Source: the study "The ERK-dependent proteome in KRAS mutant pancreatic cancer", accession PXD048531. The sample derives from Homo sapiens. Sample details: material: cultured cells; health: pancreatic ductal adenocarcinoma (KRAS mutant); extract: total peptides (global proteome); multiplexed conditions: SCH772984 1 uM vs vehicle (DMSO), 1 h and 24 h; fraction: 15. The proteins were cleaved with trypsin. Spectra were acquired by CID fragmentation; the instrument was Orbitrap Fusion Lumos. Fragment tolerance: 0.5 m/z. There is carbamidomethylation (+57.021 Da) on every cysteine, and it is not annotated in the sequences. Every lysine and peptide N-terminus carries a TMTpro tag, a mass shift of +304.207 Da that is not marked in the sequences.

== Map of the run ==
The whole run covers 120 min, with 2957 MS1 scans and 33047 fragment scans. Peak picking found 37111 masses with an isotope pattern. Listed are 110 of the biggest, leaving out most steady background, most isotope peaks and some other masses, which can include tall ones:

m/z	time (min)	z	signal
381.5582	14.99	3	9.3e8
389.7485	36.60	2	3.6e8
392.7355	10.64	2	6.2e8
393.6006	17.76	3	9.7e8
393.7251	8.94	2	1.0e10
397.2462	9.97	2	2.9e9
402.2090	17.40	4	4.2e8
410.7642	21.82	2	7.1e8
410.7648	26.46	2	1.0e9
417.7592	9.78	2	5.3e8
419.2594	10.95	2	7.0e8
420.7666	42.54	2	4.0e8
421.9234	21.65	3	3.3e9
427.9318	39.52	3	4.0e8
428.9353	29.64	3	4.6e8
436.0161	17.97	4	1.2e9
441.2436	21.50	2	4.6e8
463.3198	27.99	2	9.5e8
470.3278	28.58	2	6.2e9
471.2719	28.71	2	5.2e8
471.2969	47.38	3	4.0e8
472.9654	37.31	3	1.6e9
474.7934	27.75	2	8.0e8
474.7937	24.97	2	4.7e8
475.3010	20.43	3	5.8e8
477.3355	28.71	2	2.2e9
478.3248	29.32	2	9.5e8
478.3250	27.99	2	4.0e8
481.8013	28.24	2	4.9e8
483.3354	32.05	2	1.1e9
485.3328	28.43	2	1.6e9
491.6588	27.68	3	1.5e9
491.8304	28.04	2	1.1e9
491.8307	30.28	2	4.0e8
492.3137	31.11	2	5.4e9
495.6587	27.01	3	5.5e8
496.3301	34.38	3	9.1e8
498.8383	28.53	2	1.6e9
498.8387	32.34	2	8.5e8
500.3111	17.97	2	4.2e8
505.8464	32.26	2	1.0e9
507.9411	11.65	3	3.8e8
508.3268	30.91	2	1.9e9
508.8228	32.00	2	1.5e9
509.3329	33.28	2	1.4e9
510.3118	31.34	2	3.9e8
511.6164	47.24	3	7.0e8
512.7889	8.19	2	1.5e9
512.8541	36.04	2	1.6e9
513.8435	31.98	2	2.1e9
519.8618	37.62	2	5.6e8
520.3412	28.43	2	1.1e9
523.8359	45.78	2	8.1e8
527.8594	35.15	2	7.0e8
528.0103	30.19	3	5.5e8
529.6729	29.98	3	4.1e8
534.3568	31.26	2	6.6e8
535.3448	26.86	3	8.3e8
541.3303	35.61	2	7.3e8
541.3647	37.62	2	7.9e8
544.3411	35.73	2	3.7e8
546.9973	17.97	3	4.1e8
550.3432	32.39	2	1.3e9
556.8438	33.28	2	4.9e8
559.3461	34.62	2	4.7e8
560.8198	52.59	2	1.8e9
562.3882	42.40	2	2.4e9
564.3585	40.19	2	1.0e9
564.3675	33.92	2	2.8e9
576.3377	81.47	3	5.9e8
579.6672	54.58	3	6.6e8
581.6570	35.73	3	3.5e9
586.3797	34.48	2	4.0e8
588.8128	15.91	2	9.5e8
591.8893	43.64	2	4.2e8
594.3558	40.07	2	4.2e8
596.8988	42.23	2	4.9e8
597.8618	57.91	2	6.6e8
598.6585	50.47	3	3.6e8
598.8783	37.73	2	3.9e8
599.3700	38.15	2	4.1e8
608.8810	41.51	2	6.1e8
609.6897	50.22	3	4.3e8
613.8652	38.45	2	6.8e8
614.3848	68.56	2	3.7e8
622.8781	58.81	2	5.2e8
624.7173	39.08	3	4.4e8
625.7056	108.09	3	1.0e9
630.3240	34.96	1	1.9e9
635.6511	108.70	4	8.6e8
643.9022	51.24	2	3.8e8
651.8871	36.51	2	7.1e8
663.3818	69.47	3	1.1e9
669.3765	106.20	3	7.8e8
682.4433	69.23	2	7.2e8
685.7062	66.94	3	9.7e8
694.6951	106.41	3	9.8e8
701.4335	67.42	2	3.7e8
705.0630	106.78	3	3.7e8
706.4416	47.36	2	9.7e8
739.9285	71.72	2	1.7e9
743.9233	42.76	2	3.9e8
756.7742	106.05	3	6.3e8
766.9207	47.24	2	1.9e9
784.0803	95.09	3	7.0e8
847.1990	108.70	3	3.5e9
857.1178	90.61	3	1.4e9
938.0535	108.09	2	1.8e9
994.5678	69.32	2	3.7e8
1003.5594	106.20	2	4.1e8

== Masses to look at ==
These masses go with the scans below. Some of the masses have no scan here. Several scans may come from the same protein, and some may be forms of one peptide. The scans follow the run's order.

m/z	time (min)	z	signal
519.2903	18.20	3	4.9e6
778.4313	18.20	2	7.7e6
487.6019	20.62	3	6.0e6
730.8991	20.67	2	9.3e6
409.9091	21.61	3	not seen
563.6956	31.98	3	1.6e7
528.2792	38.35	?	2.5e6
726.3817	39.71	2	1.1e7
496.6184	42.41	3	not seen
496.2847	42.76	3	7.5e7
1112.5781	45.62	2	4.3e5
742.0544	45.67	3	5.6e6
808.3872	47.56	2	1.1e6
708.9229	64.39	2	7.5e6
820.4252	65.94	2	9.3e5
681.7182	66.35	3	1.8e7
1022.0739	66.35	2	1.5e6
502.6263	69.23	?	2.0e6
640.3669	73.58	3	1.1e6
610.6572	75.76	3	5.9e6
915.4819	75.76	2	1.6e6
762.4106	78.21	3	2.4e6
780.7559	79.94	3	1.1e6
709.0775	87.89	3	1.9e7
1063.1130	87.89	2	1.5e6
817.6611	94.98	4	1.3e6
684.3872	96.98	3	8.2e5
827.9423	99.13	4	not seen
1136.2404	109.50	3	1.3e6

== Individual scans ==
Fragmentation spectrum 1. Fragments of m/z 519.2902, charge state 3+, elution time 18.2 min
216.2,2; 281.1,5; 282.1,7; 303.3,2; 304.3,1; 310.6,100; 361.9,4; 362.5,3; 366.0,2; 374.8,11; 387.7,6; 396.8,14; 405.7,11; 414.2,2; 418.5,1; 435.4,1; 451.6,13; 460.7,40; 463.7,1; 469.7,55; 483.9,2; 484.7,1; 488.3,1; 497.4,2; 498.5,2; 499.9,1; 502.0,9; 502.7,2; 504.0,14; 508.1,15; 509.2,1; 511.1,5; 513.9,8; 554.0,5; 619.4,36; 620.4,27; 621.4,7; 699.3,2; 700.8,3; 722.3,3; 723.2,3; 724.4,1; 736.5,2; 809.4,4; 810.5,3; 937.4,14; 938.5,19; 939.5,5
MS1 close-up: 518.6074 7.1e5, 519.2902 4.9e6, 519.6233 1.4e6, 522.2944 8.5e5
Call: SENSSQPAK
Chance of being right: 0.90
Source protein: 28S rRNA (cytosine(4447)-C(5))-methyltransferase (NOP2, P46087)
Peak annotations: y3 +PAK (619.4), y3++ (310.6), b4 (722.3), b4++ (361.9), b5 +S (809.4), b5++ (405.7), b6 +Q (937.4), b6++ (469.7)

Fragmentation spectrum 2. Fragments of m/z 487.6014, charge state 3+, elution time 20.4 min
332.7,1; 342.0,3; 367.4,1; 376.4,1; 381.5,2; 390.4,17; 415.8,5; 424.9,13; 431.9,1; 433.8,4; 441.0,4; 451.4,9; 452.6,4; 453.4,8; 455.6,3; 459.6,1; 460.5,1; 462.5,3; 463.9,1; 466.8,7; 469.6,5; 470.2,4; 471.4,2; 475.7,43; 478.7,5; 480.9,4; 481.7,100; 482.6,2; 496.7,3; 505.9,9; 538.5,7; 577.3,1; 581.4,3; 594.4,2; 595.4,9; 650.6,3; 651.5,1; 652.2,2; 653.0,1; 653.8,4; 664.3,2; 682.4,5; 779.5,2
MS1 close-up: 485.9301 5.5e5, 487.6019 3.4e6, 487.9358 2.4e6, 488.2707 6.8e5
Call: EM(ox)PTSGSK
Chance of being right: 0.99
Source protein: Bifunctional glutamate/proline--tRNA ligase (EPRS1, P07814)
Peak annotations: y1 +K (451.4), y2 +S (538.5), y3 +G (595.4), y4 +S (682.4), y6++ +PT (441.0), b2 +EM(ox) (581.4), b4 +PT (779.5), b4++ (390.4), b5++ +S (433.8), b5-H2O++ (424.9), b6-H2O++ (453.4), p-H2O+++ (481.7), y1 M+1 (452.6)

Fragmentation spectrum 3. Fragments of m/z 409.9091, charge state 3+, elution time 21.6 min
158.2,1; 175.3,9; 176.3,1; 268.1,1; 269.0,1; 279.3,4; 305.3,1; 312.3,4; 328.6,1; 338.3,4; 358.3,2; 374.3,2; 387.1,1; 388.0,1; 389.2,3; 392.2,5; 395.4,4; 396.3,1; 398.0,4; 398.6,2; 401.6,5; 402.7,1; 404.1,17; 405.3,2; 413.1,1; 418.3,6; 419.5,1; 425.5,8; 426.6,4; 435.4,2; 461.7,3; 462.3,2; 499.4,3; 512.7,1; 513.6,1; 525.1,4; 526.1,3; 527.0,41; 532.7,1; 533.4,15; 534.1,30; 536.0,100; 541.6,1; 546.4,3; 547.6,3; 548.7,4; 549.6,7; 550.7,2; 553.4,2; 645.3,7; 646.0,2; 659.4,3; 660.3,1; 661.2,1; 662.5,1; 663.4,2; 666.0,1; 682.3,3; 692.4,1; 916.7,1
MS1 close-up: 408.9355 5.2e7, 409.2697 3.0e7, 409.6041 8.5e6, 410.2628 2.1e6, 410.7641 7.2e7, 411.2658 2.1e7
Call: LQEQIHR
Chance of being right: 0.85
Could also be: LQEQLHR [0.10]
These differ only by I and L, which have the same mass.
Source protein: Zinc finger C3H1 domain-containing protein (ZFC3H1, O60293) (or a close relative)
Peak annotations (first sequence): y1 +R (175.3), y2 +H (312.3), y3 +I (425.5), y4 +Q (553.4), b1 +L (418.3), b2 +Q (546.4), b6++ (527.0), p-H2O+++ (404.1), b1 M+1 (419.5)

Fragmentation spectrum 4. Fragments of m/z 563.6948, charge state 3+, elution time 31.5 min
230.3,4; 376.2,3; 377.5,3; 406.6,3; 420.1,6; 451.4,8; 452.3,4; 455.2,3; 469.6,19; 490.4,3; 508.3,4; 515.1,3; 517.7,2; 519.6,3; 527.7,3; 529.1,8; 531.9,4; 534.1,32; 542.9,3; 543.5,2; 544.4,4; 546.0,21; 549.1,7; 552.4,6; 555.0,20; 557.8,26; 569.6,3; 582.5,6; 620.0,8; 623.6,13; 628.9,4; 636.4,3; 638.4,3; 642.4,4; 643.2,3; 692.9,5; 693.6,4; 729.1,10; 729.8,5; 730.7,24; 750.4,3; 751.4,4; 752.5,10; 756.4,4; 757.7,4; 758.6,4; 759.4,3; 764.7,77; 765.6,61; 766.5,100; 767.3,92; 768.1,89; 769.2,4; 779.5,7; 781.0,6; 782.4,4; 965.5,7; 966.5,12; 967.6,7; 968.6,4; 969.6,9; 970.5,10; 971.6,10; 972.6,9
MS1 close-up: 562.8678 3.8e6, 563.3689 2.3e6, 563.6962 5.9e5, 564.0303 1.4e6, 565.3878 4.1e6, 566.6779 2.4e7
Call: TKVEATK
Chance of being right: 0.90
Source protein: Bifunctional glutamate/proline--tRNA ligase (EPRS1, P07814)
Peak annotations: y1 +K (451.4), y2 +T (552.4), y3 +A (623.6), y4 +E (752.5), y6++ +KV (642.4), b3++ +TKV (469.6), b4++ +E (534.1), b6++ +AT (620.0), p-H2O+++ (557.8)

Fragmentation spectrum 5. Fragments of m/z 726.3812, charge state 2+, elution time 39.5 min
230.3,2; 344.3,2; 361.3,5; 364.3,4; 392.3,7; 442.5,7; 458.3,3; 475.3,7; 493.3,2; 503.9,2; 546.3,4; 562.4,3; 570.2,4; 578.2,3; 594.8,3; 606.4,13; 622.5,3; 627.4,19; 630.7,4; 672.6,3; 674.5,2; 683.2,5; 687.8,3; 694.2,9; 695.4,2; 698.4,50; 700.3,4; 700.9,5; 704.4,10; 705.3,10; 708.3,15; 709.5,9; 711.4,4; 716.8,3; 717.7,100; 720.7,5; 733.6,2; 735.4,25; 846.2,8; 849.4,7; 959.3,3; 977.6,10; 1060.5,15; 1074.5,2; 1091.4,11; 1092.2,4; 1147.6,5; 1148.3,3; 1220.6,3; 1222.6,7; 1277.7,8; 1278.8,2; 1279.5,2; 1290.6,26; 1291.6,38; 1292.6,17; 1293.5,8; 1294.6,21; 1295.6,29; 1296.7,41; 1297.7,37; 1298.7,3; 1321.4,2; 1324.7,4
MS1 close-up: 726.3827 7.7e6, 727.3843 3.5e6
Call: STLENQNWR
Chance of being right: 0.99
Source protein: Condensin complex subunit 2 (NCAPH, Q15003)
Peak annotations: y2 +WR (361.3), y8 (1060.5), b1 +S (392.3), b2 +T (493.3), b3 +L (606.4), b4 +E (735.4), b5 +N (849.4), b6 +Q (977.6), b8 +NW (1277.7), y2-NH3 (344.3), y3-NH3 (458.3), y5-NH3 (700.3), b7-NH3 (1074.5), a1 (364.3), p-H2O++ (717.7), b8 M+1 (1278.8)

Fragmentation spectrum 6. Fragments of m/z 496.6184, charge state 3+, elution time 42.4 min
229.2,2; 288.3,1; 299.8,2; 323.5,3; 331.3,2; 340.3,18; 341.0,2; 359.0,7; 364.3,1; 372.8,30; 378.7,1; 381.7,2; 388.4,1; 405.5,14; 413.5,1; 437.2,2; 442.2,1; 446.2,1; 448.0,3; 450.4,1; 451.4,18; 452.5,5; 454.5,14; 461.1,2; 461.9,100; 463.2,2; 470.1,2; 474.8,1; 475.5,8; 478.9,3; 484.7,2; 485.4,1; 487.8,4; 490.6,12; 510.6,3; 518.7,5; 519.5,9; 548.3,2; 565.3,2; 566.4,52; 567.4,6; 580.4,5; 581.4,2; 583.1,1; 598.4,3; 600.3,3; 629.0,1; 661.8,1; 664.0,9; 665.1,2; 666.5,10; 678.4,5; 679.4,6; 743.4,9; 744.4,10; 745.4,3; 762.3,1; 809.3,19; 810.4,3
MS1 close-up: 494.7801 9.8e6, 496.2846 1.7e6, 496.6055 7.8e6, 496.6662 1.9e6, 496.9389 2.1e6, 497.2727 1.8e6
Call: FQNQVDK as its M+1 isotope
Chance of being right: 0.20
Could also be: M(ox)Q(deam)VEVEK [0.15]
Peak annotations (first sequence): y1 +K (451.4), y2 +D (566.4), y5++ +NQV (454.5), b2 +FQ (580.4), y2-H2O (548.3), a3 (666.5), p-H2O+++ (490.6), y2 M+1 (567.4), b2 M+1 (581.4)

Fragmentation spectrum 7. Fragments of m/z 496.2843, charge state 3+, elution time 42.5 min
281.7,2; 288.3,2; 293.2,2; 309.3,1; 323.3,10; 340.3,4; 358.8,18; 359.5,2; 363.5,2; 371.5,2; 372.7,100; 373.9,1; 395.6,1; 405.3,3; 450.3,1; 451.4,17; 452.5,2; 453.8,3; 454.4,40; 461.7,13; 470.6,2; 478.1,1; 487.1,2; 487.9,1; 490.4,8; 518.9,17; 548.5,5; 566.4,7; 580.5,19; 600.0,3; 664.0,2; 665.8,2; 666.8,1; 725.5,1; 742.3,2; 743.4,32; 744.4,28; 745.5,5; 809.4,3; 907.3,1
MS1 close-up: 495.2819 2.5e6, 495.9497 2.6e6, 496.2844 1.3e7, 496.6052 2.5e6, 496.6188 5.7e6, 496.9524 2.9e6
Call: M(ox)QLEVDK
Chance of being right: 0.25
Could also be: FQNQVDK [0.25]; ENPVYEK [0.15]
The fragments do not clearly separate these candidates.
Peak annotations (first sequence): y1 +K (451.4), y2 +D (566.4), y5++ +LEV (454.4), b2 +M(ox)Q (580.5), b5++ +LEV (461.7), y2-H2O (548.5), p-H2O+++ (490.4)

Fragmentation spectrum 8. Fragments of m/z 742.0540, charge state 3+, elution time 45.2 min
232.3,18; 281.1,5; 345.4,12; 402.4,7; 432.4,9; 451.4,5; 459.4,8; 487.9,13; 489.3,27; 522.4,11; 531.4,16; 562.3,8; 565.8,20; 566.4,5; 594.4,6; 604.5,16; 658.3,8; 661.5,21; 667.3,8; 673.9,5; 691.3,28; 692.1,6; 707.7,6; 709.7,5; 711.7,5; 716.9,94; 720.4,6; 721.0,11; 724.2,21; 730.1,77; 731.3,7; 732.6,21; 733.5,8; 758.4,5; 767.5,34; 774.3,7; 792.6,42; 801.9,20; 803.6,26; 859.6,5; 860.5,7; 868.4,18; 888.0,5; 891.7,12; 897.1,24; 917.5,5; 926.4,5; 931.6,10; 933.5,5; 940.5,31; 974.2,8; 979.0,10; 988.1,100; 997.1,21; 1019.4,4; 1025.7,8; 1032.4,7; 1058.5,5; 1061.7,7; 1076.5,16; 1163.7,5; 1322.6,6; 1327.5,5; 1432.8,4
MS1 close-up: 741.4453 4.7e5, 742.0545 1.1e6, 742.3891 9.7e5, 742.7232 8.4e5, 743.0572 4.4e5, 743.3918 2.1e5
Call: SAVVAAGGGSSGQVTSN(deam)GSIGR
Chance of being right: 0.99
Source protein: Putative lipid scramblase CLPTM1 (CLPTM1, O96005)
Peak annotations: y2 +GR (232.3), y3 +I (345.4), y4 +S (432.4), y5 +G (489.3), y6 +N(deam) (604.5), y7 +S (691.3), y8 +T (792.6), y9 +V (891.7), y12 +SGQ (1163.7), y16++ (711.7), b3 +SAV (562.3), b4 +V (661.5), b5 +A (732.6), b6 +A (803.6), b9++ +GGG (487.9), b10 +S (1061.7), b10++ (531.4), b14 (1432.8), b14++ (716.9), b15++ +T (767.5), b17++ +SN(deam) (868.4), b18++ +G (897.1), b19++ +S (940.5), b20++ +I (997.1), b21++ +G (1025.7), b12-H2O++ (594.4), b16-H2O++ (801.9), b17-H2O++ (859.6), b19-H2O++ (931.6), b20-H2O++ (988.1), y7 M+1 (692.1), b5 M+1 (733.5)

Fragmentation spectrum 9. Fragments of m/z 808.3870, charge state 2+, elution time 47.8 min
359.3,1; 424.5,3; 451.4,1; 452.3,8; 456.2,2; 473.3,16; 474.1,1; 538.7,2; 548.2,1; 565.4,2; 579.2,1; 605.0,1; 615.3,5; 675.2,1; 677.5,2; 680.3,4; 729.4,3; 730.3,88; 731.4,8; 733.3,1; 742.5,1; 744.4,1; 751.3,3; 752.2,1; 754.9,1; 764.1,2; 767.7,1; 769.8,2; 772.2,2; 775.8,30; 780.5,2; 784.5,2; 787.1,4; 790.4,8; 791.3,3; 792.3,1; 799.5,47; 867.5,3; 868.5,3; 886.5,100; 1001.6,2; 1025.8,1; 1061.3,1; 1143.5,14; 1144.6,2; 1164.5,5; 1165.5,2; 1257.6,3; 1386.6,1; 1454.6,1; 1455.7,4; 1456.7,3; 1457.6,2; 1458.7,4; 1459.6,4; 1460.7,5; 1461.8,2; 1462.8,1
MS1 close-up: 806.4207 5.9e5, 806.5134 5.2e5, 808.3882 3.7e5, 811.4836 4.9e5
Call: FYDPSNDNPSR
Chance of being right: 0.99
Source protein: Zinc finger C3H1 domain-containing protein (ZFC3H1, O60293)
Peak annotations: y4 (473.3), y8 (886.5), y10 +YD (1164.5), b1 +F (452.3), b2 +Y (615.3), b3 +D (730.3), b7 (1143.5), b8 +N (1257.6), y4-NH3 (456.2), p-H2O++ (799.5), b3 M+1 (731.4), b7 M+1 (1144.6), y10 M+1 (1165.5)

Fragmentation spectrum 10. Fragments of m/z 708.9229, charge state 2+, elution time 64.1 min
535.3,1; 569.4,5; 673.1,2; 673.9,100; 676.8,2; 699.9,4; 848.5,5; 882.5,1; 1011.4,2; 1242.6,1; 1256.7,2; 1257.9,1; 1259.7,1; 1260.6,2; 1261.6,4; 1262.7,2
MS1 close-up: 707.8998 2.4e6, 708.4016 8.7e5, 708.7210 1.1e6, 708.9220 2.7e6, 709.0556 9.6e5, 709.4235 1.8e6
Call: TELAEPIAIR
Chance of being right: 0.90
Source protein: Bifunctional glutamate/proline--tRNA ligase (EPRS1, P07814)
Peak annotations: y5 (569.4), b2 +TE (535.3), b5 +LAE (848.5), p-H2O++ (699.9)

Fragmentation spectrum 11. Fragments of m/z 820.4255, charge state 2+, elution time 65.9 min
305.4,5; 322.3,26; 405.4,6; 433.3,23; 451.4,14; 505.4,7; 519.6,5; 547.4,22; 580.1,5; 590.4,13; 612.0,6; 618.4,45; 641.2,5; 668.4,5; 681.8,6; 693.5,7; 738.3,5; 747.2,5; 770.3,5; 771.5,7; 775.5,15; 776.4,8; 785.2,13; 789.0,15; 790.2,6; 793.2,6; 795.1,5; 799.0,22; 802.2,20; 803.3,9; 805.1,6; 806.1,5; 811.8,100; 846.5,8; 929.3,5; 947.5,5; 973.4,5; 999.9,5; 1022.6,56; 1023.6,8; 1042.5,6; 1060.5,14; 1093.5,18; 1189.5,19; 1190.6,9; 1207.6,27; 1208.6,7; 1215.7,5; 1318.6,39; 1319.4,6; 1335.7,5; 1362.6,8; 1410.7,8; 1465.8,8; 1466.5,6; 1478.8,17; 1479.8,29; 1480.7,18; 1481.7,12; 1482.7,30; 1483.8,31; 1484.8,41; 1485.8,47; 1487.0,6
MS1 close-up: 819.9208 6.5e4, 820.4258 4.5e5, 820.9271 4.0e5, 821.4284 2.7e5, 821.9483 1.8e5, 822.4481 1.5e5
Call: QNAPMTLEEFR
Chance of being right: 0.99
Source protein: Golgi-specific brefeldin A-resistance guanine nucleotide exchange factor 1 (GBF1, Q92538)
Peak annotations: y2 +FR (322.3), y3 +E (451.4), y5 +LE (693.5), y8 +PMT (1022.6), y9 +A (1093.5), y10 +N (1207.6), b1 +Q (433.3), b2 +N (547.4), b3 +A (618.4), b5 +PM (846.5), b6 +T (947.5), b7 +L (1060.5), b8 +E (1189.5), b9 +E (1318.6), b10 +F (1465.8), b7-H2O (1042.5), a1 (405.4), a3 (590.4), p-H2O++ (811.8), y8 M+1 (1023.6), b8 M+1 (1190.6), y10 M+1 (1208.6)

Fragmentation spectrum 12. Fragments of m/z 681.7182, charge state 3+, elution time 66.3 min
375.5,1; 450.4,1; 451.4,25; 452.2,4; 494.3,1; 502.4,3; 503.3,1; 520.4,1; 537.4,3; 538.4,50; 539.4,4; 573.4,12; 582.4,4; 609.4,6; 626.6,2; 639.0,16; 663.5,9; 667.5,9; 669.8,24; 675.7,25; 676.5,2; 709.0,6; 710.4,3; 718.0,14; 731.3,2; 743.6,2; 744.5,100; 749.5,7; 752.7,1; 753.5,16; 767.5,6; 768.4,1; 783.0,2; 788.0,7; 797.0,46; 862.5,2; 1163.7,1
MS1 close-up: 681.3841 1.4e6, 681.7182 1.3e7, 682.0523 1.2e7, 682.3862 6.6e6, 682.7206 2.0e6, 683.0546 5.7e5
Call: VCVPSSASALGTASK
Chance of being right: 0.99
Source protein: E3 ubiquitin-protein ligase CBL (CBL, P22681)
Peak annotations: y1 +K (451.4), y2 +S (538.4), y3 +A (609.4), y4 +T (710.4), y5 +G (767.5), b3 +VCV (663.5), b9 (1163.7), b9++ (582.4), b10++ +L (639.0), b11++ +G (667.5), b12++ +T (718.0), b13++ +A (753.5), b14++ +S (797.0), y5-H2O (749.5), b9-H2O++ (573.4), b12-H2O++ (709.0), b13-H2O++ (744.5), b14-H2O++ (788.0), p-H2O+++ (675.7), y1 M+1 (452.2), y2 M+1 (539.4), y5 M+1 (768.4)

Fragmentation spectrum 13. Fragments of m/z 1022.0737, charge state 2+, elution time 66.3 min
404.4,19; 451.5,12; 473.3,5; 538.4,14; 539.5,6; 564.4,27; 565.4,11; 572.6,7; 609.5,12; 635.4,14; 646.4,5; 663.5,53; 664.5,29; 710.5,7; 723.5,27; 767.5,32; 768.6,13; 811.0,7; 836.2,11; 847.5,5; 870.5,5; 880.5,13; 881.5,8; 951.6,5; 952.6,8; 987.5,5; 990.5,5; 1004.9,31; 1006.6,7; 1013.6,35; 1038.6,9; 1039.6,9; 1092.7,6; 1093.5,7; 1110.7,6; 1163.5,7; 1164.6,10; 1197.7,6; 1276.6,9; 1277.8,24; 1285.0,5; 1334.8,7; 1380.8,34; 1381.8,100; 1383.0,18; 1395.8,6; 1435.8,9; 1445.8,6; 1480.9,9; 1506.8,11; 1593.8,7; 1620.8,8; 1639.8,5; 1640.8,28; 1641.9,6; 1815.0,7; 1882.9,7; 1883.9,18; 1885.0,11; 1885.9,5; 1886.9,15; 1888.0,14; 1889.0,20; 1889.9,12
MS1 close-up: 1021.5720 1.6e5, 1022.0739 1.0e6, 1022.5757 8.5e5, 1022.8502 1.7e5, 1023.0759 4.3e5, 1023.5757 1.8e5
The same neutral mass as scan 12, at another charge and at about the same time. The peaks in common include that scan's b3, b9, y1, y2, y3, y4 and y5.
Call: VCVPSSASALGTASK
Chance of being right: 0.99
Source protein: E3 ubiquitin-protein ligase CBL (CBL, P22681)
Peak annotations: y1 +K (451.5), y2 +S (538.4), y3 +A (609.5), y4 +T (710.5), y5 +G (767.5), y6 +L (880.5), y7 +A (951.6), y8 +S (1038.6), y12 (1380.8), y14 +CV (1639.8), b1 +V (404.4), b2 +C (564.4), b3 +V (663.5), b5 +PS (847.5), b9 (1163.5), b10 +L (1276.6), b3-NH3 (646.4), b7-H2O (987.5), a3 (635.4), y2 M+1 (539.5), b2 M+1 (565.4), b3 M+1 (664.5), y5 M+1 (768.6), y6 M+1 (881.5)

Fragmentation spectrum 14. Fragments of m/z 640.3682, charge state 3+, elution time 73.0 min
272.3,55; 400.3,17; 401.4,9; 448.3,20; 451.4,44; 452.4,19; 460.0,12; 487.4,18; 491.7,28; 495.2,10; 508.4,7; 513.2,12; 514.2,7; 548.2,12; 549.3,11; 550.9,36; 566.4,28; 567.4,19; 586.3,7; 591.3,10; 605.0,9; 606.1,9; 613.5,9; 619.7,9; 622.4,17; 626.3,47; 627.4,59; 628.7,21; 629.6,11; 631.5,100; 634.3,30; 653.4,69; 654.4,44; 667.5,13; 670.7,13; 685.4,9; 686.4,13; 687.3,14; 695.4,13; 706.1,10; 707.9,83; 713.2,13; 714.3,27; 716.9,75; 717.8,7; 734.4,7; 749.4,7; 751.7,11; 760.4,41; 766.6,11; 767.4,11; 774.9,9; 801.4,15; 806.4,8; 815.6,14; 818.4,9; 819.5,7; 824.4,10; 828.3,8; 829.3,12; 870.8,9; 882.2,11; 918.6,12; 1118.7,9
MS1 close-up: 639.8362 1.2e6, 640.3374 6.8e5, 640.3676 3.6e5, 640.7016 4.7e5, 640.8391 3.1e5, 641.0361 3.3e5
Call: SNLSIVSINTVSQPR
Chance of being right: 0.99
Source protein: Zinc finger C3H1 domain-containing protein (ZFC3H1, O60293)
Peak annotations: y2 +PR (272.3), y3 +Q (400.3), y4 +S (487.4), y5 +V (586.3), y6 +T (687.3), y7 +N (801.4), y10++ +VSI (550.9), b6 (918.6), b8 +SI (1118.7), b10++ +NT (667.5), b11++ +V (716.9), b12++ +S (760.4), b13++ +Q (824.4), b12-H2O++ (751.7), b13-H2O++ (815.6), p-H2O+++ (634.3)

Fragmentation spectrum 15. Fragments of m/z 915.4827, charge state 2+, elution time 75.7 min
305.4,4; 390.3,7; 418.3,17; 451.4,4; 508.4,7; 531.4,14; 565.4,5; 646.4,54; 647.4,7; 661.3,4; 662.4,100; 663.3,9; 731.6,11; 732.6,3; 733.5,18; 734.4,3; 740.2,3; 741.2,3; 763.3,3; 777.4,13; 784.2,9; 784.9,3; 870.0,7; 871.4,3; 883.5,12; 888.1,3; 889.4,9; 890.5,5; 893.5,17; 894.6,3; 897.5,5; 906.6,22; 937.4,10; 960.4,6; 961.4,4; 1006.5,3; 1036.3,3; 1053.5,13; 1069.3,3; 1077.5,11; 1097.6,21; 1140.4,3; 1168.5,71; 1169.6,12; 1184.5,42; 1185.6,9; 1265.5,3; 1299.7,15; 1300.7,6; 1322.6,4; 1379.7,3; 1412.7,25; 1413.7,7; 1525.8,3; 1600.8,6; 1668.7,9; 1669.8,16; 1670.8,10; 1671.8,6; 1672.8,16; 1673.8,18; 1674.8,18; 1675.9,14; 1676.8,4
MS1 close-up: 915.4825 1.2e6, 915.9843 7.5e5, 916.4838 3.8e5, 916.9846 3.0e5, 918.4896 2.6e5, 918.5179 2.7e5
Call: ILDMCCAPGGK
Chance of being right: 0.99
Source protein: 28S rRNA (cytosine(4447)-C(5))-methyltransferase (NOP2, P46087)
Peak annotations: y1 +K (451.4), y2 +G (508.4), y3 +G (565.4), y4 +P (662.4), y5 +A (733.5), y6 +C (893.5), y7 +C (1053.5), y8 +M (1184.5), y9 +D (1299.7), y10 +L (1412.7), b1 +I (418.3), b2 +L (531.4), b3 +D (646.4), b4 +M (777.4), b5 +C (937.4), b6 +C (1097.6), b7 +A (1168.5), b8 +P (1265.5), b9 +G (1322.6), b10 +G (1379.7), a1 (390.3), p-H2O++ (906.6), b3 M+1 (647.4), y4 M+1 (663.3), y5 M+1 (734.4), y6 M+1 (894.6), b7 M+1 (1169.6), y8 M+1 (1185.6), y9 M+1 (1300.7), y10 M+1 (1413.7)

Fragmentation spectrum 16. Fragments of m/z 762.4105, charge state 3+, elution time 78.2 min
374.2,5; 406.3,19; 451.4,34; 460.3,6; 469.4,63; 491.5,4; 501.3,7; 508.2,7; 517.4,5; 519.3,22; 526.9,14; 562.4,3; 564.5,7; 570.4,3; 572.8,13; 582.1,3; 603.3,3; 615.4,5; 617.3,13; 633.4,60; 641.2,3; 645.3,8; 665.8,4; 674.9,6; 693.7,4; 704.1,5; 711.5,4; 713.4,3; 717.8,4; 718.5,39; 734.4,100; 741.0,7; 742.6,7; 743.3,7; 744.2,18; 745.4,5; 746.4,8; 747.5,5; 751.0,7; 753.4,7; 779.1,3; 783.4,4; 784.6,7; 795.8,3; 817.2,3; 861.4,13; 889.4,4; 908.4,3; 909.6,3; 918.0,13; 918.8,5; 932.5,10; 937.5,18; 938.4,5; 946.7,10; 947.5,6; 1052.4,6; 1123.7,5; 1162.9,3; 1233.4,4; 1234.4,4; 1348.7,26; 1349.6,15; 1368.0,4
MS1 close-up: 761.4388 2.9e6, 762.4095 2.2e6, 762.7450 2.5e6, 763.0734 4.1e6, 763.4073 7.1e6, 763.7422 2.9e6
Call: NLLTGETEADPEM(ox)IK
Chance of being right: 0.99
Source protein: Putative lipid scramblase CLPTM1 (CLPTM1, O96005)
Peak annotations: y1 +K (451.4), y2 +I (564.5), y3 +M(ox) (711.5), y5 +PE (937.5), y5++ (469.4), y6 +D (1052.4), y6++ (526.9), y7 +A (1123.7), y7++ (562.4), b3 +NLL (645.3), b4 +T (746.4), b6 +GE (932.5), b7++ +T (517.4), b10 +EAD (1348.7), b10++ (674.9), b13++ +PEM(ox) (861.4), b14++ +I (918.0), b8-H2O++ (572.8), a4 (718.5), b9++ or a3 (617.3), b4 M+1 (747.5), y5 M+1 (938.4), b10 M+1 (1349.6)

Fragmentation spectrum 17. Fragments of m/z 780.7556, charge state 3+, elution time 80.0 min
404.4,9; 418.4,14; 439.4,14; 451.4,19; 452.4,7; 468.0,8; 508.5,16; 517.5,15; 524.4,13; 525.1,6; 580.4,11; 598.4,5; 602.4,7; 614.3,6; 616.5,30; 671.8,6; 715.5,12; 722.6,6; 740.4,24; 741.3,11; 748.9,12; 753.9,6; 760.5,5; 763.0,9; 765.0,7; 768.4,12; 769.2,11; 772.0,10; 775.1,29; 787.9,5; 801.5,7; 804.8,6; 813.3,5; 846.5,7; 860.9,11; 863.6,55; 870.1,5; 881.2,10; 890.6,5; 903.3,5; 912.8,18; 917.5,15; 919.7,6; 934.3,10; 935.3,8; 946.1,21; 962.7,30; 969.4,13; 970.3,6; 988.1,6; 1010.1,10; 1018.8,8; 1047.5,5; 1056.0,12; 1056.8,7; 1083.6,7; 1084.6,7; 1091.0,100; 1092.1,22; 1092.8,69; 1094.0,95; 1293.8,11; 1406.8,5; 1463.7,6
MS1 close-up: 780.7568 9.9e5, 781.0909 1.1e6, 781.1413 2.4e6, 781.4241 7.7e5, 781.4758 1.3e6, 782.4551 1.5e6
Call: VVVLMGSTSDLGHCEK
Chance of being right: 0.99
Source protein: Bifunctional phosphoribosylaminoimidazole carboxylase/phosphoribosylaminoimidazole succinocarboxamide synthetase (PAICS, P22234)
Peak annotations: y1 +K (451.4), y2 +E (580.4), y3 +C (740.4), y4++ +H (439.4), y5++ +G (468.0), y6 +L (1047.5), y6++ (524.4), y12++ (813.3), y13++ +L (870.1), y14++ +V (919.7), y15++ +V (969.4), b1 +V (404.4), b3 +VV (602.4), b4 +L (715.5), b5 +M (846.5), b10 (1293.8), b11 +L (1406.8), b12 +G (1463.7), b14++ +HC (881.2), y5-NH3 (917.5), y8-H2O++ (616.5), p-H2O+++ (775.1), y1 M+1 (452.4), y3 M+1 (741.3)

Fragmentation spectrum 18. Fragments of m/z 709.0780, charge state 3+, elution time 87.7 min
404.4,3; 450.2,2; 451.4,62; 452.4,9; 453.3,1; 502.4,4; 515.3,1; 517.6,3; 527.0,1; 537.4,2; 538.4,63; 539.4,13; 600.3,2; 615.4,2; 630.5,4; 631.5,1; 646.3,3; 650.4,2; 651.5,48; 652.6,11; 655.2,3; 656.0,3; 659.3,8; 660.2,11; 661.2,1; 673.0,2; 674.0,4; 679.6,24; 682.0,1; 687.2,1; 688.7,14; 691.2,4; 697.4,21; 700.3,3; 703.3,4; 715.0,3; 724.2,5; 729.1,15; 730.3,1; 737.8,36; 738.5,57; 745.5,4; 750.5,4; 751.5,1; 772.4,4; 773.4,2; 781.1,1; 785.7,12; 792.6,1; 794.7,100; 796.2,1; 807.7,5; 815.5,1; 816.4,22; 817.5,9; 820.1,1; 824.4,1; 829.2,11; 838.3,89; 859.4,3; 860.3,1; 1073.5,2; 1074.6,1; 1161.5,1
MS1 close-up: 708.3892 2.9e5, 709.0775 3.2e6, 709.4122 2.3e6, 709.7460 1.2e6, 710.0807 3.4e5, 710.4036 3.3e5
Call: VLLDAPCSGTGVISK
Chance of being right: 0.99
Source protein: 28S rRNA (cytosine(4447)-C(5))-methyltransferase (NOP2, P46087)
Peak annotations: y1 +K (451.4), y2 +S (538.4), y3 +I (651.5), y4 +V (750.5), b3 +VLL (630.5), b4 +D (745.5), b5 +A (816.4), b7++ +PC (537.4), b10++ +SGT (660.2), b11++ +G (688.7), b12++ +V (737.8), b13++ +I (794.7), b14++ +S (838.3), y10-H2O++ (646.3), b11-H2O++ (679.6), b12-H2O++ (729.1), b13-H2O++ (785.7), b14-H2O++ (829.2), y1 M+1 (452.4), y2 M+1 (539.4), b3 M+1 (631.5), y3 M+1 (652.6), y4 M+1 (751.5), b5 M+1 (817.5)

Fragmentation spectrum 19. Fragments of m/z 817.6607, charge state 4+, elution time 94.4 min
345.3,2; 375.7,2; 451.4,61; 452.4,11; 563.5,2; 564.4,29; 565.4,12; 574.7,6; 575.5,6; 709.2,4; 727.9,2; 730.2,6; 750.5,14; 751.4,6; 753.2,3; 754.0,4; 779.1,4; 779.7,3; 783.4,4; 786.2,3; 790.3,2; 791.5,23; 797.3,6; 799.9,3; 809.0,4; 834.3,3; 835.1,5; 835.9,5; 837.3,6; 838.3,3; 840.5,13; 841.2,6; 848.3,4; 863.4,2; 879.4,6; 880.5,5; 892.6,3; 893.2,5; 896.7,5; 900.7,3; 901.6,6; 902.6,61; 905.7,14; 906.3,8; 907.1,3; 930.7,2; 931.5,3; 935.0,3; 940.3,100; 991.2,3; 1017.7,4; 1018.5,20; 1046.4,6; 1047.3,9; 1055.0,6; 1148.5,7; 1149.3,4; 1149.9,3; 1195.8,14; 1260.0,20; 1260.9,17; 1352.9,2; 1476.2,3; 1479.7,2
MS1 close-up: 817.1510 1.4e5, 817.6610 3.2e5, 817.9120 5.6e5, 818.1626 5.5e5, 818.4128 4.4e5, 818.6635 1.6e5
Call: DDGNMPDVPSHPQDPQGPSLEWLK
Chance of being right: 0.99
Source protein: NADH dehydrogenase [ubiquinone] 1 alpha subcomplex subunit 3 (NDUFA3, O95167)
Peak annotations: y1 +K (451.4), y2 +L (564.4), y3 +W (750.5), y3++ (375.7), b5 (837.3), b8 +PDV (1148.5), b14++ (905.7), b17++ +PQG (1046.4), b21++ (1260.0), y1 M+1 (452.4), y2 M+1 (565.4), y3 M+1 (751.4), b5 M+1 (838.3), b8 M+1 (1149.3)

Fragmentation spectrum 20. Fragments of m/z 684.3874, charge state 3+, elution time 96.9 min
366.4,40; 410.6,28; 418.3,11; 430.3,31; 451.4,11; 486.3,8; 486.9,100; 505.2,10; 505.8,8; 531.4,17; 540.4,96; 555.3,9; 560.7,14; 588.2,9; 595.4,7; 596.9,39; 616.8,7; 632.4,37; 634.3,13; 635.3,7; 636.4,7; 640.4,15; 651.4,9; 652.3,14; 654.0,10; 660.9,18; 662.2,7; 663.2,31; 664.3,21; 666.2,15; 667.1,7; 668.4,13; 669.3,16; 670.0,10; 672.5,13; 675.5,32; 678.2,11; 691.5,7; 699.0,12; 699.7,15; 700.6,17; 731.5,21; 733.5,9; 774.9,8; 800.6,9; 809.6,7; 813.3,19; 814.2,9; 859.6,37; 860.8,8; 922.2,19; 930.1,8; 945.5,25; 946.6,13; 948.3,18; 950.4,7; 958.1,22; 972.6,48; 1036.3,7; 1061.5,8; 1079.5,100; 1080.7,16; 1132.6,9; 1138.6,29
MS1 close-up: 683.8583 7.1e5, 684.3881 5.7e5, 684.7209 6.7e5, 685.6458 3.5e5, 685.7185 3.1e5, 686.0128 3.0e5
Call: TLLVQLPDSNYNTLR
Chance of being right: 0.90
Source protein: GEM-interacting protein (GMIP, Q9P107)
Peak annotations: y9 (1079.5), y9++ (540.4), y10++ +L (596.9), y11++ +Q (660.9), b3 +TLL (632.4), b4 +V (731.5), b4++ (366.4), b5 +Q (859.6), b5++ (430.3), b6 +L (972.6), b6++ (486.9), b11++ (774.9), y4-NH3 (486.3), b14-H2O++ (930.1), y9 M+1 (1080.7)

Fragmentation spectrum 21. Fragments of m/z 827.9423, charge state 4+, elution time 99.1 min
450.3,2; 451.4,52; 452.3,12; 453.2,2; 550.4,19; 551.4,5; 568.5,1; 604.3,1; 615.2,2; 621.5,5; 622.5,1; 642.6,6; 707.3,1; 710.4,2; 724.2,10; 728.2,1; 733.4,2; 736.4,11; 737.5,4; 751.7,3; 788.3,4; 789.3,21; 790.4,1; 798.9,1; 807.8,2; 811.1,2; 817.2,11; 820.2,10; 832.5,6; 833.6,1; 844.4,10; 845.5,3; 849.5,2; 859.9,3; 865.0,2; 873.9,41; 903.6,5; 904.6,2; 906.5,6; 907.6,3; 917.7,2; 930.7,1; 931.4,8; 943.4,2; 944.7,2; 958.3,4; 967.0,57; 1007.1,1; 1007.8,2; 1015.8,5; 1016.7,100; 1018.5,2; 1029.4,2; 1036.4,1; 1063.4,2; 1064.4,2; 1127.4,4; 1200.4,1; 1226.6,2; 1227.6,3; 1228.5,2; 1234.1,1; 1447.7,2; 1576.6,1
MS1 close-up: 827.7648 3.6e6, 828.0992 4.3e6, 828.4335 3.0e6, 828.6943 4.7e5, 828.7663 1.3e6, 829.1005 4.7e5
Call: unidentified

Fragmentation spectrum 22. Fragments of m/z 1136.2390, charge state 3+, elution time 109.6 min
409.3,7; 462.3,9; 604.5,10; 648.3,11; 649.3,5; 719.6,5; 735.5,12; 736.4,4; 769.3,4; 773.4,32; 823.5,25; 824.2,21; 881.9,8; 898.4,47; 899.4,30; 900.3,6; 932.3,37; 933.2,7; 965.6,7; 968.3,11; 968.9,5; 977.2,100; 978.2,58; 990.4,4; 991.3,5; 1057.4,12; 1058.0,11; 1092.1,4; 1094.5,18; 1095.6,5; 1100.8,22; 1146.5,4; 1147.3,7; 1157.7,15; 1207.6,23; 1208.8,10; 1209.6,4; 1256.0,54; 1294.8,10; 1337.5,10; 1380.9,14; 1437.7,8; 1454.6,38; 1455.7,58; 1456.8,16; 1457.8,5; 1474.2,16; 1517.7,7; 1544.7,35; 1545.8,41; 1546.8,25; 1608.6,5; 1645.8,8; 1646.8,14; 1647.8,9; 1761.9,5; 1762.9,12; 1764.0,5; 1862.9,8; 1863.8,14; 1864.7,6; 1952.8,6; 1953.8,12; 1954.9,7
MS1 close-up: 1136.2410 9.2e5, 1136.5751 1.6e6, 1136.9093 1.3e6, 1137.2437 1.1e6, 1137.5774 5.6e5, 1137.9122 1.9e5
Call: SGNTAYPVISCPPLTPDWGVQDVWSSLR
Chance of being right: 0.90
Source protein: Bifunctional phosphoribosylaminoimidazole carboxylase/phosphoribosylaminoimidazole succinocarboxamide synthetase (PAICS, P22234)
Peak annotations: y4 (462.3), y5 +W (648.3), y8 +QDV (990.4), y10 +GV (1146.5), y13 +PDW (1544.7), y13++ (773.4), y14 +T (1645.8), y14++ (823.5), y17 +PPL (1952.8), y17++ (977.2), y18++ +C (1057.4), y19++ +S (1100.8), b5 (735.5), b6 +Y (898.4), b8 +PV (1094.5), b9 +I (1207.6), b9++ (604.5), b10 +S (1294.8), b11 +C (1454.6), b14 +PPL (1761.9), b14++ (881.9), b15 +T (1862.9), b15++ (932.3), b11-NH3 (1437.7), y5 M+1 (649.3), b5 M+1 (736.4), b6 M+1 (899.4), b8 M+1 (1095.6), b9 M+1 (1208.8), y13 M+1 (1545.8)

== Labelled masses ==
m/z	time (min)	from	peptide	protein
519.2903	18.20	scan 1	SENSSQPAK	NOP2
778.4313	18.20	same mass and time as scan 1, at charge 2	SENSSQPAK	NOP2
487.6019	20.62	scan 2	EM(ox)PTSGSK	EPRS1
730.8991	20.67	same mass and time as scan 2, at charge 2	EM(ox)PTSGSK	EPRS1
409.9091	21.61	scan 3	LQEQIHR	ZFC3H1 (or a close relative)
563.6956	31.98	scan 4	TKVEATK	EPRS1
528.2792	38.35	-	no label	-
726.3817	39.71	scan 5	STLENQNWR	NCAPH
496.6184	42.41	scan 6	FQNQVDK as its M+1 isotope (only a guess)	-
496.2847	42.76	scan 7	M(ox)QLEVDK (only a guess)	-
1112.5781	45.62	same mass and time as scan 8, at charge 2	SAVVAAGGGSSGQVTSN(deam)GSIGR	CLPTM1
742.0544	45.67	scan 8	SAVVAAGGGSSGQVTSN(deam)GSIGR	CLPTM1
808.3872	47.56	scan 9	FYDPSNDNPSR	ZFC3H1
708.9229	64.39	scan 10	TELAEPIAIR	EPRS1
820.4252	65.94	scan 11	QNAPMTLEEFR	GBF1
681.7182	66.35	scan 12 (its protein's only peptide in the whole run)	VCVPSSASALGTASK	CBL (rests on one peptide)
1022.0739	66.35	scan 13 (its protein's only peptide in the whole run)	VCVPSSASALGTASK	CBL (rests on one peptide)
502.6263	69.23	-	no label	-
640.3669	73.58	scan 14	SNLSIVSINTVSQPR	ZFC3H1
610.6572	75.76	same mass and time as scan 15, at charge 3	ILDMCCAPGGK	NOP2
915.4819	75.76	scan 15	ILDMCCAPGGK	NOP2
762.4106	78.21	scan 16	NLLTGETEADPEM(ox)IK	CLPTM1
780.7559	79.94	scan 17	VVVLMGSTSDLGHCEK	PAICS
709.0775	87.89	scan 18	VLLDAPCSGTGVISK	NOP2
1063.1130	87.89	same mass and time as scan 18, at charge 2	VLLDAPCSGTGVISK	NOP2
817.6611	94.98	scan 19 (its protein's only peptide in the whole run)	DDGNMPDVPSHPQDPQGPSLEWLK	NDUFA3 (rests on one peptide)
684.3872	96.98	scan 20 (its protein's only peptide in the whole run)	TLLVQLPDSNYNTLR	GMIP (rests on one peptide)
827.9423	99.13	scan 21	no label	-
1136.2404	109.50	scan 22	SGNTAYPVISCPPLTPDWGVQDVWSSLR	PAICS

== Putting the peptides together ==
- Scans 1, 15 and 18: 3 peptides of 28S rRNA (cytosine(4447)-C(5))-methyltransferase (NOP2, P46087). These scans cover residues 388-398, 457-471 and 616-624 of its 812 residues.
- Scans 2, 4 and 10: 3 peptides of Bifunctional glutamate/proline--tRNA ligase (EPRS1, P07814). These scans cover residues 709-716, 719-725 and 1110-1119 of its 1512 residues.
- Scans 3, 9 and 14: 3 peptides of Zinc finger C3H1 domain-containing protein (ZFC3H1, O60293). These scans cover residues 668-682, 892-898 and 1542-1552 of its 1989 residues. 1 of the peptides could also come from a close relative.
- Scans 8 and 16: 2 peptides of Putative lipid scramblase CLPTM1 (CLPTM1, O96005). These scans cover residues 12-33 and 210-224 of its 669 residues.
- Scans 17 and 22: 2 peptides of Bifunctional phosphoribosylaminoimidazole carboxylase/phosphoribosylaminoimidazole succinocarboxamide synthetase (PAICS, P22234). These scans cover residues 268-283 and 340-367 of its 425 residues.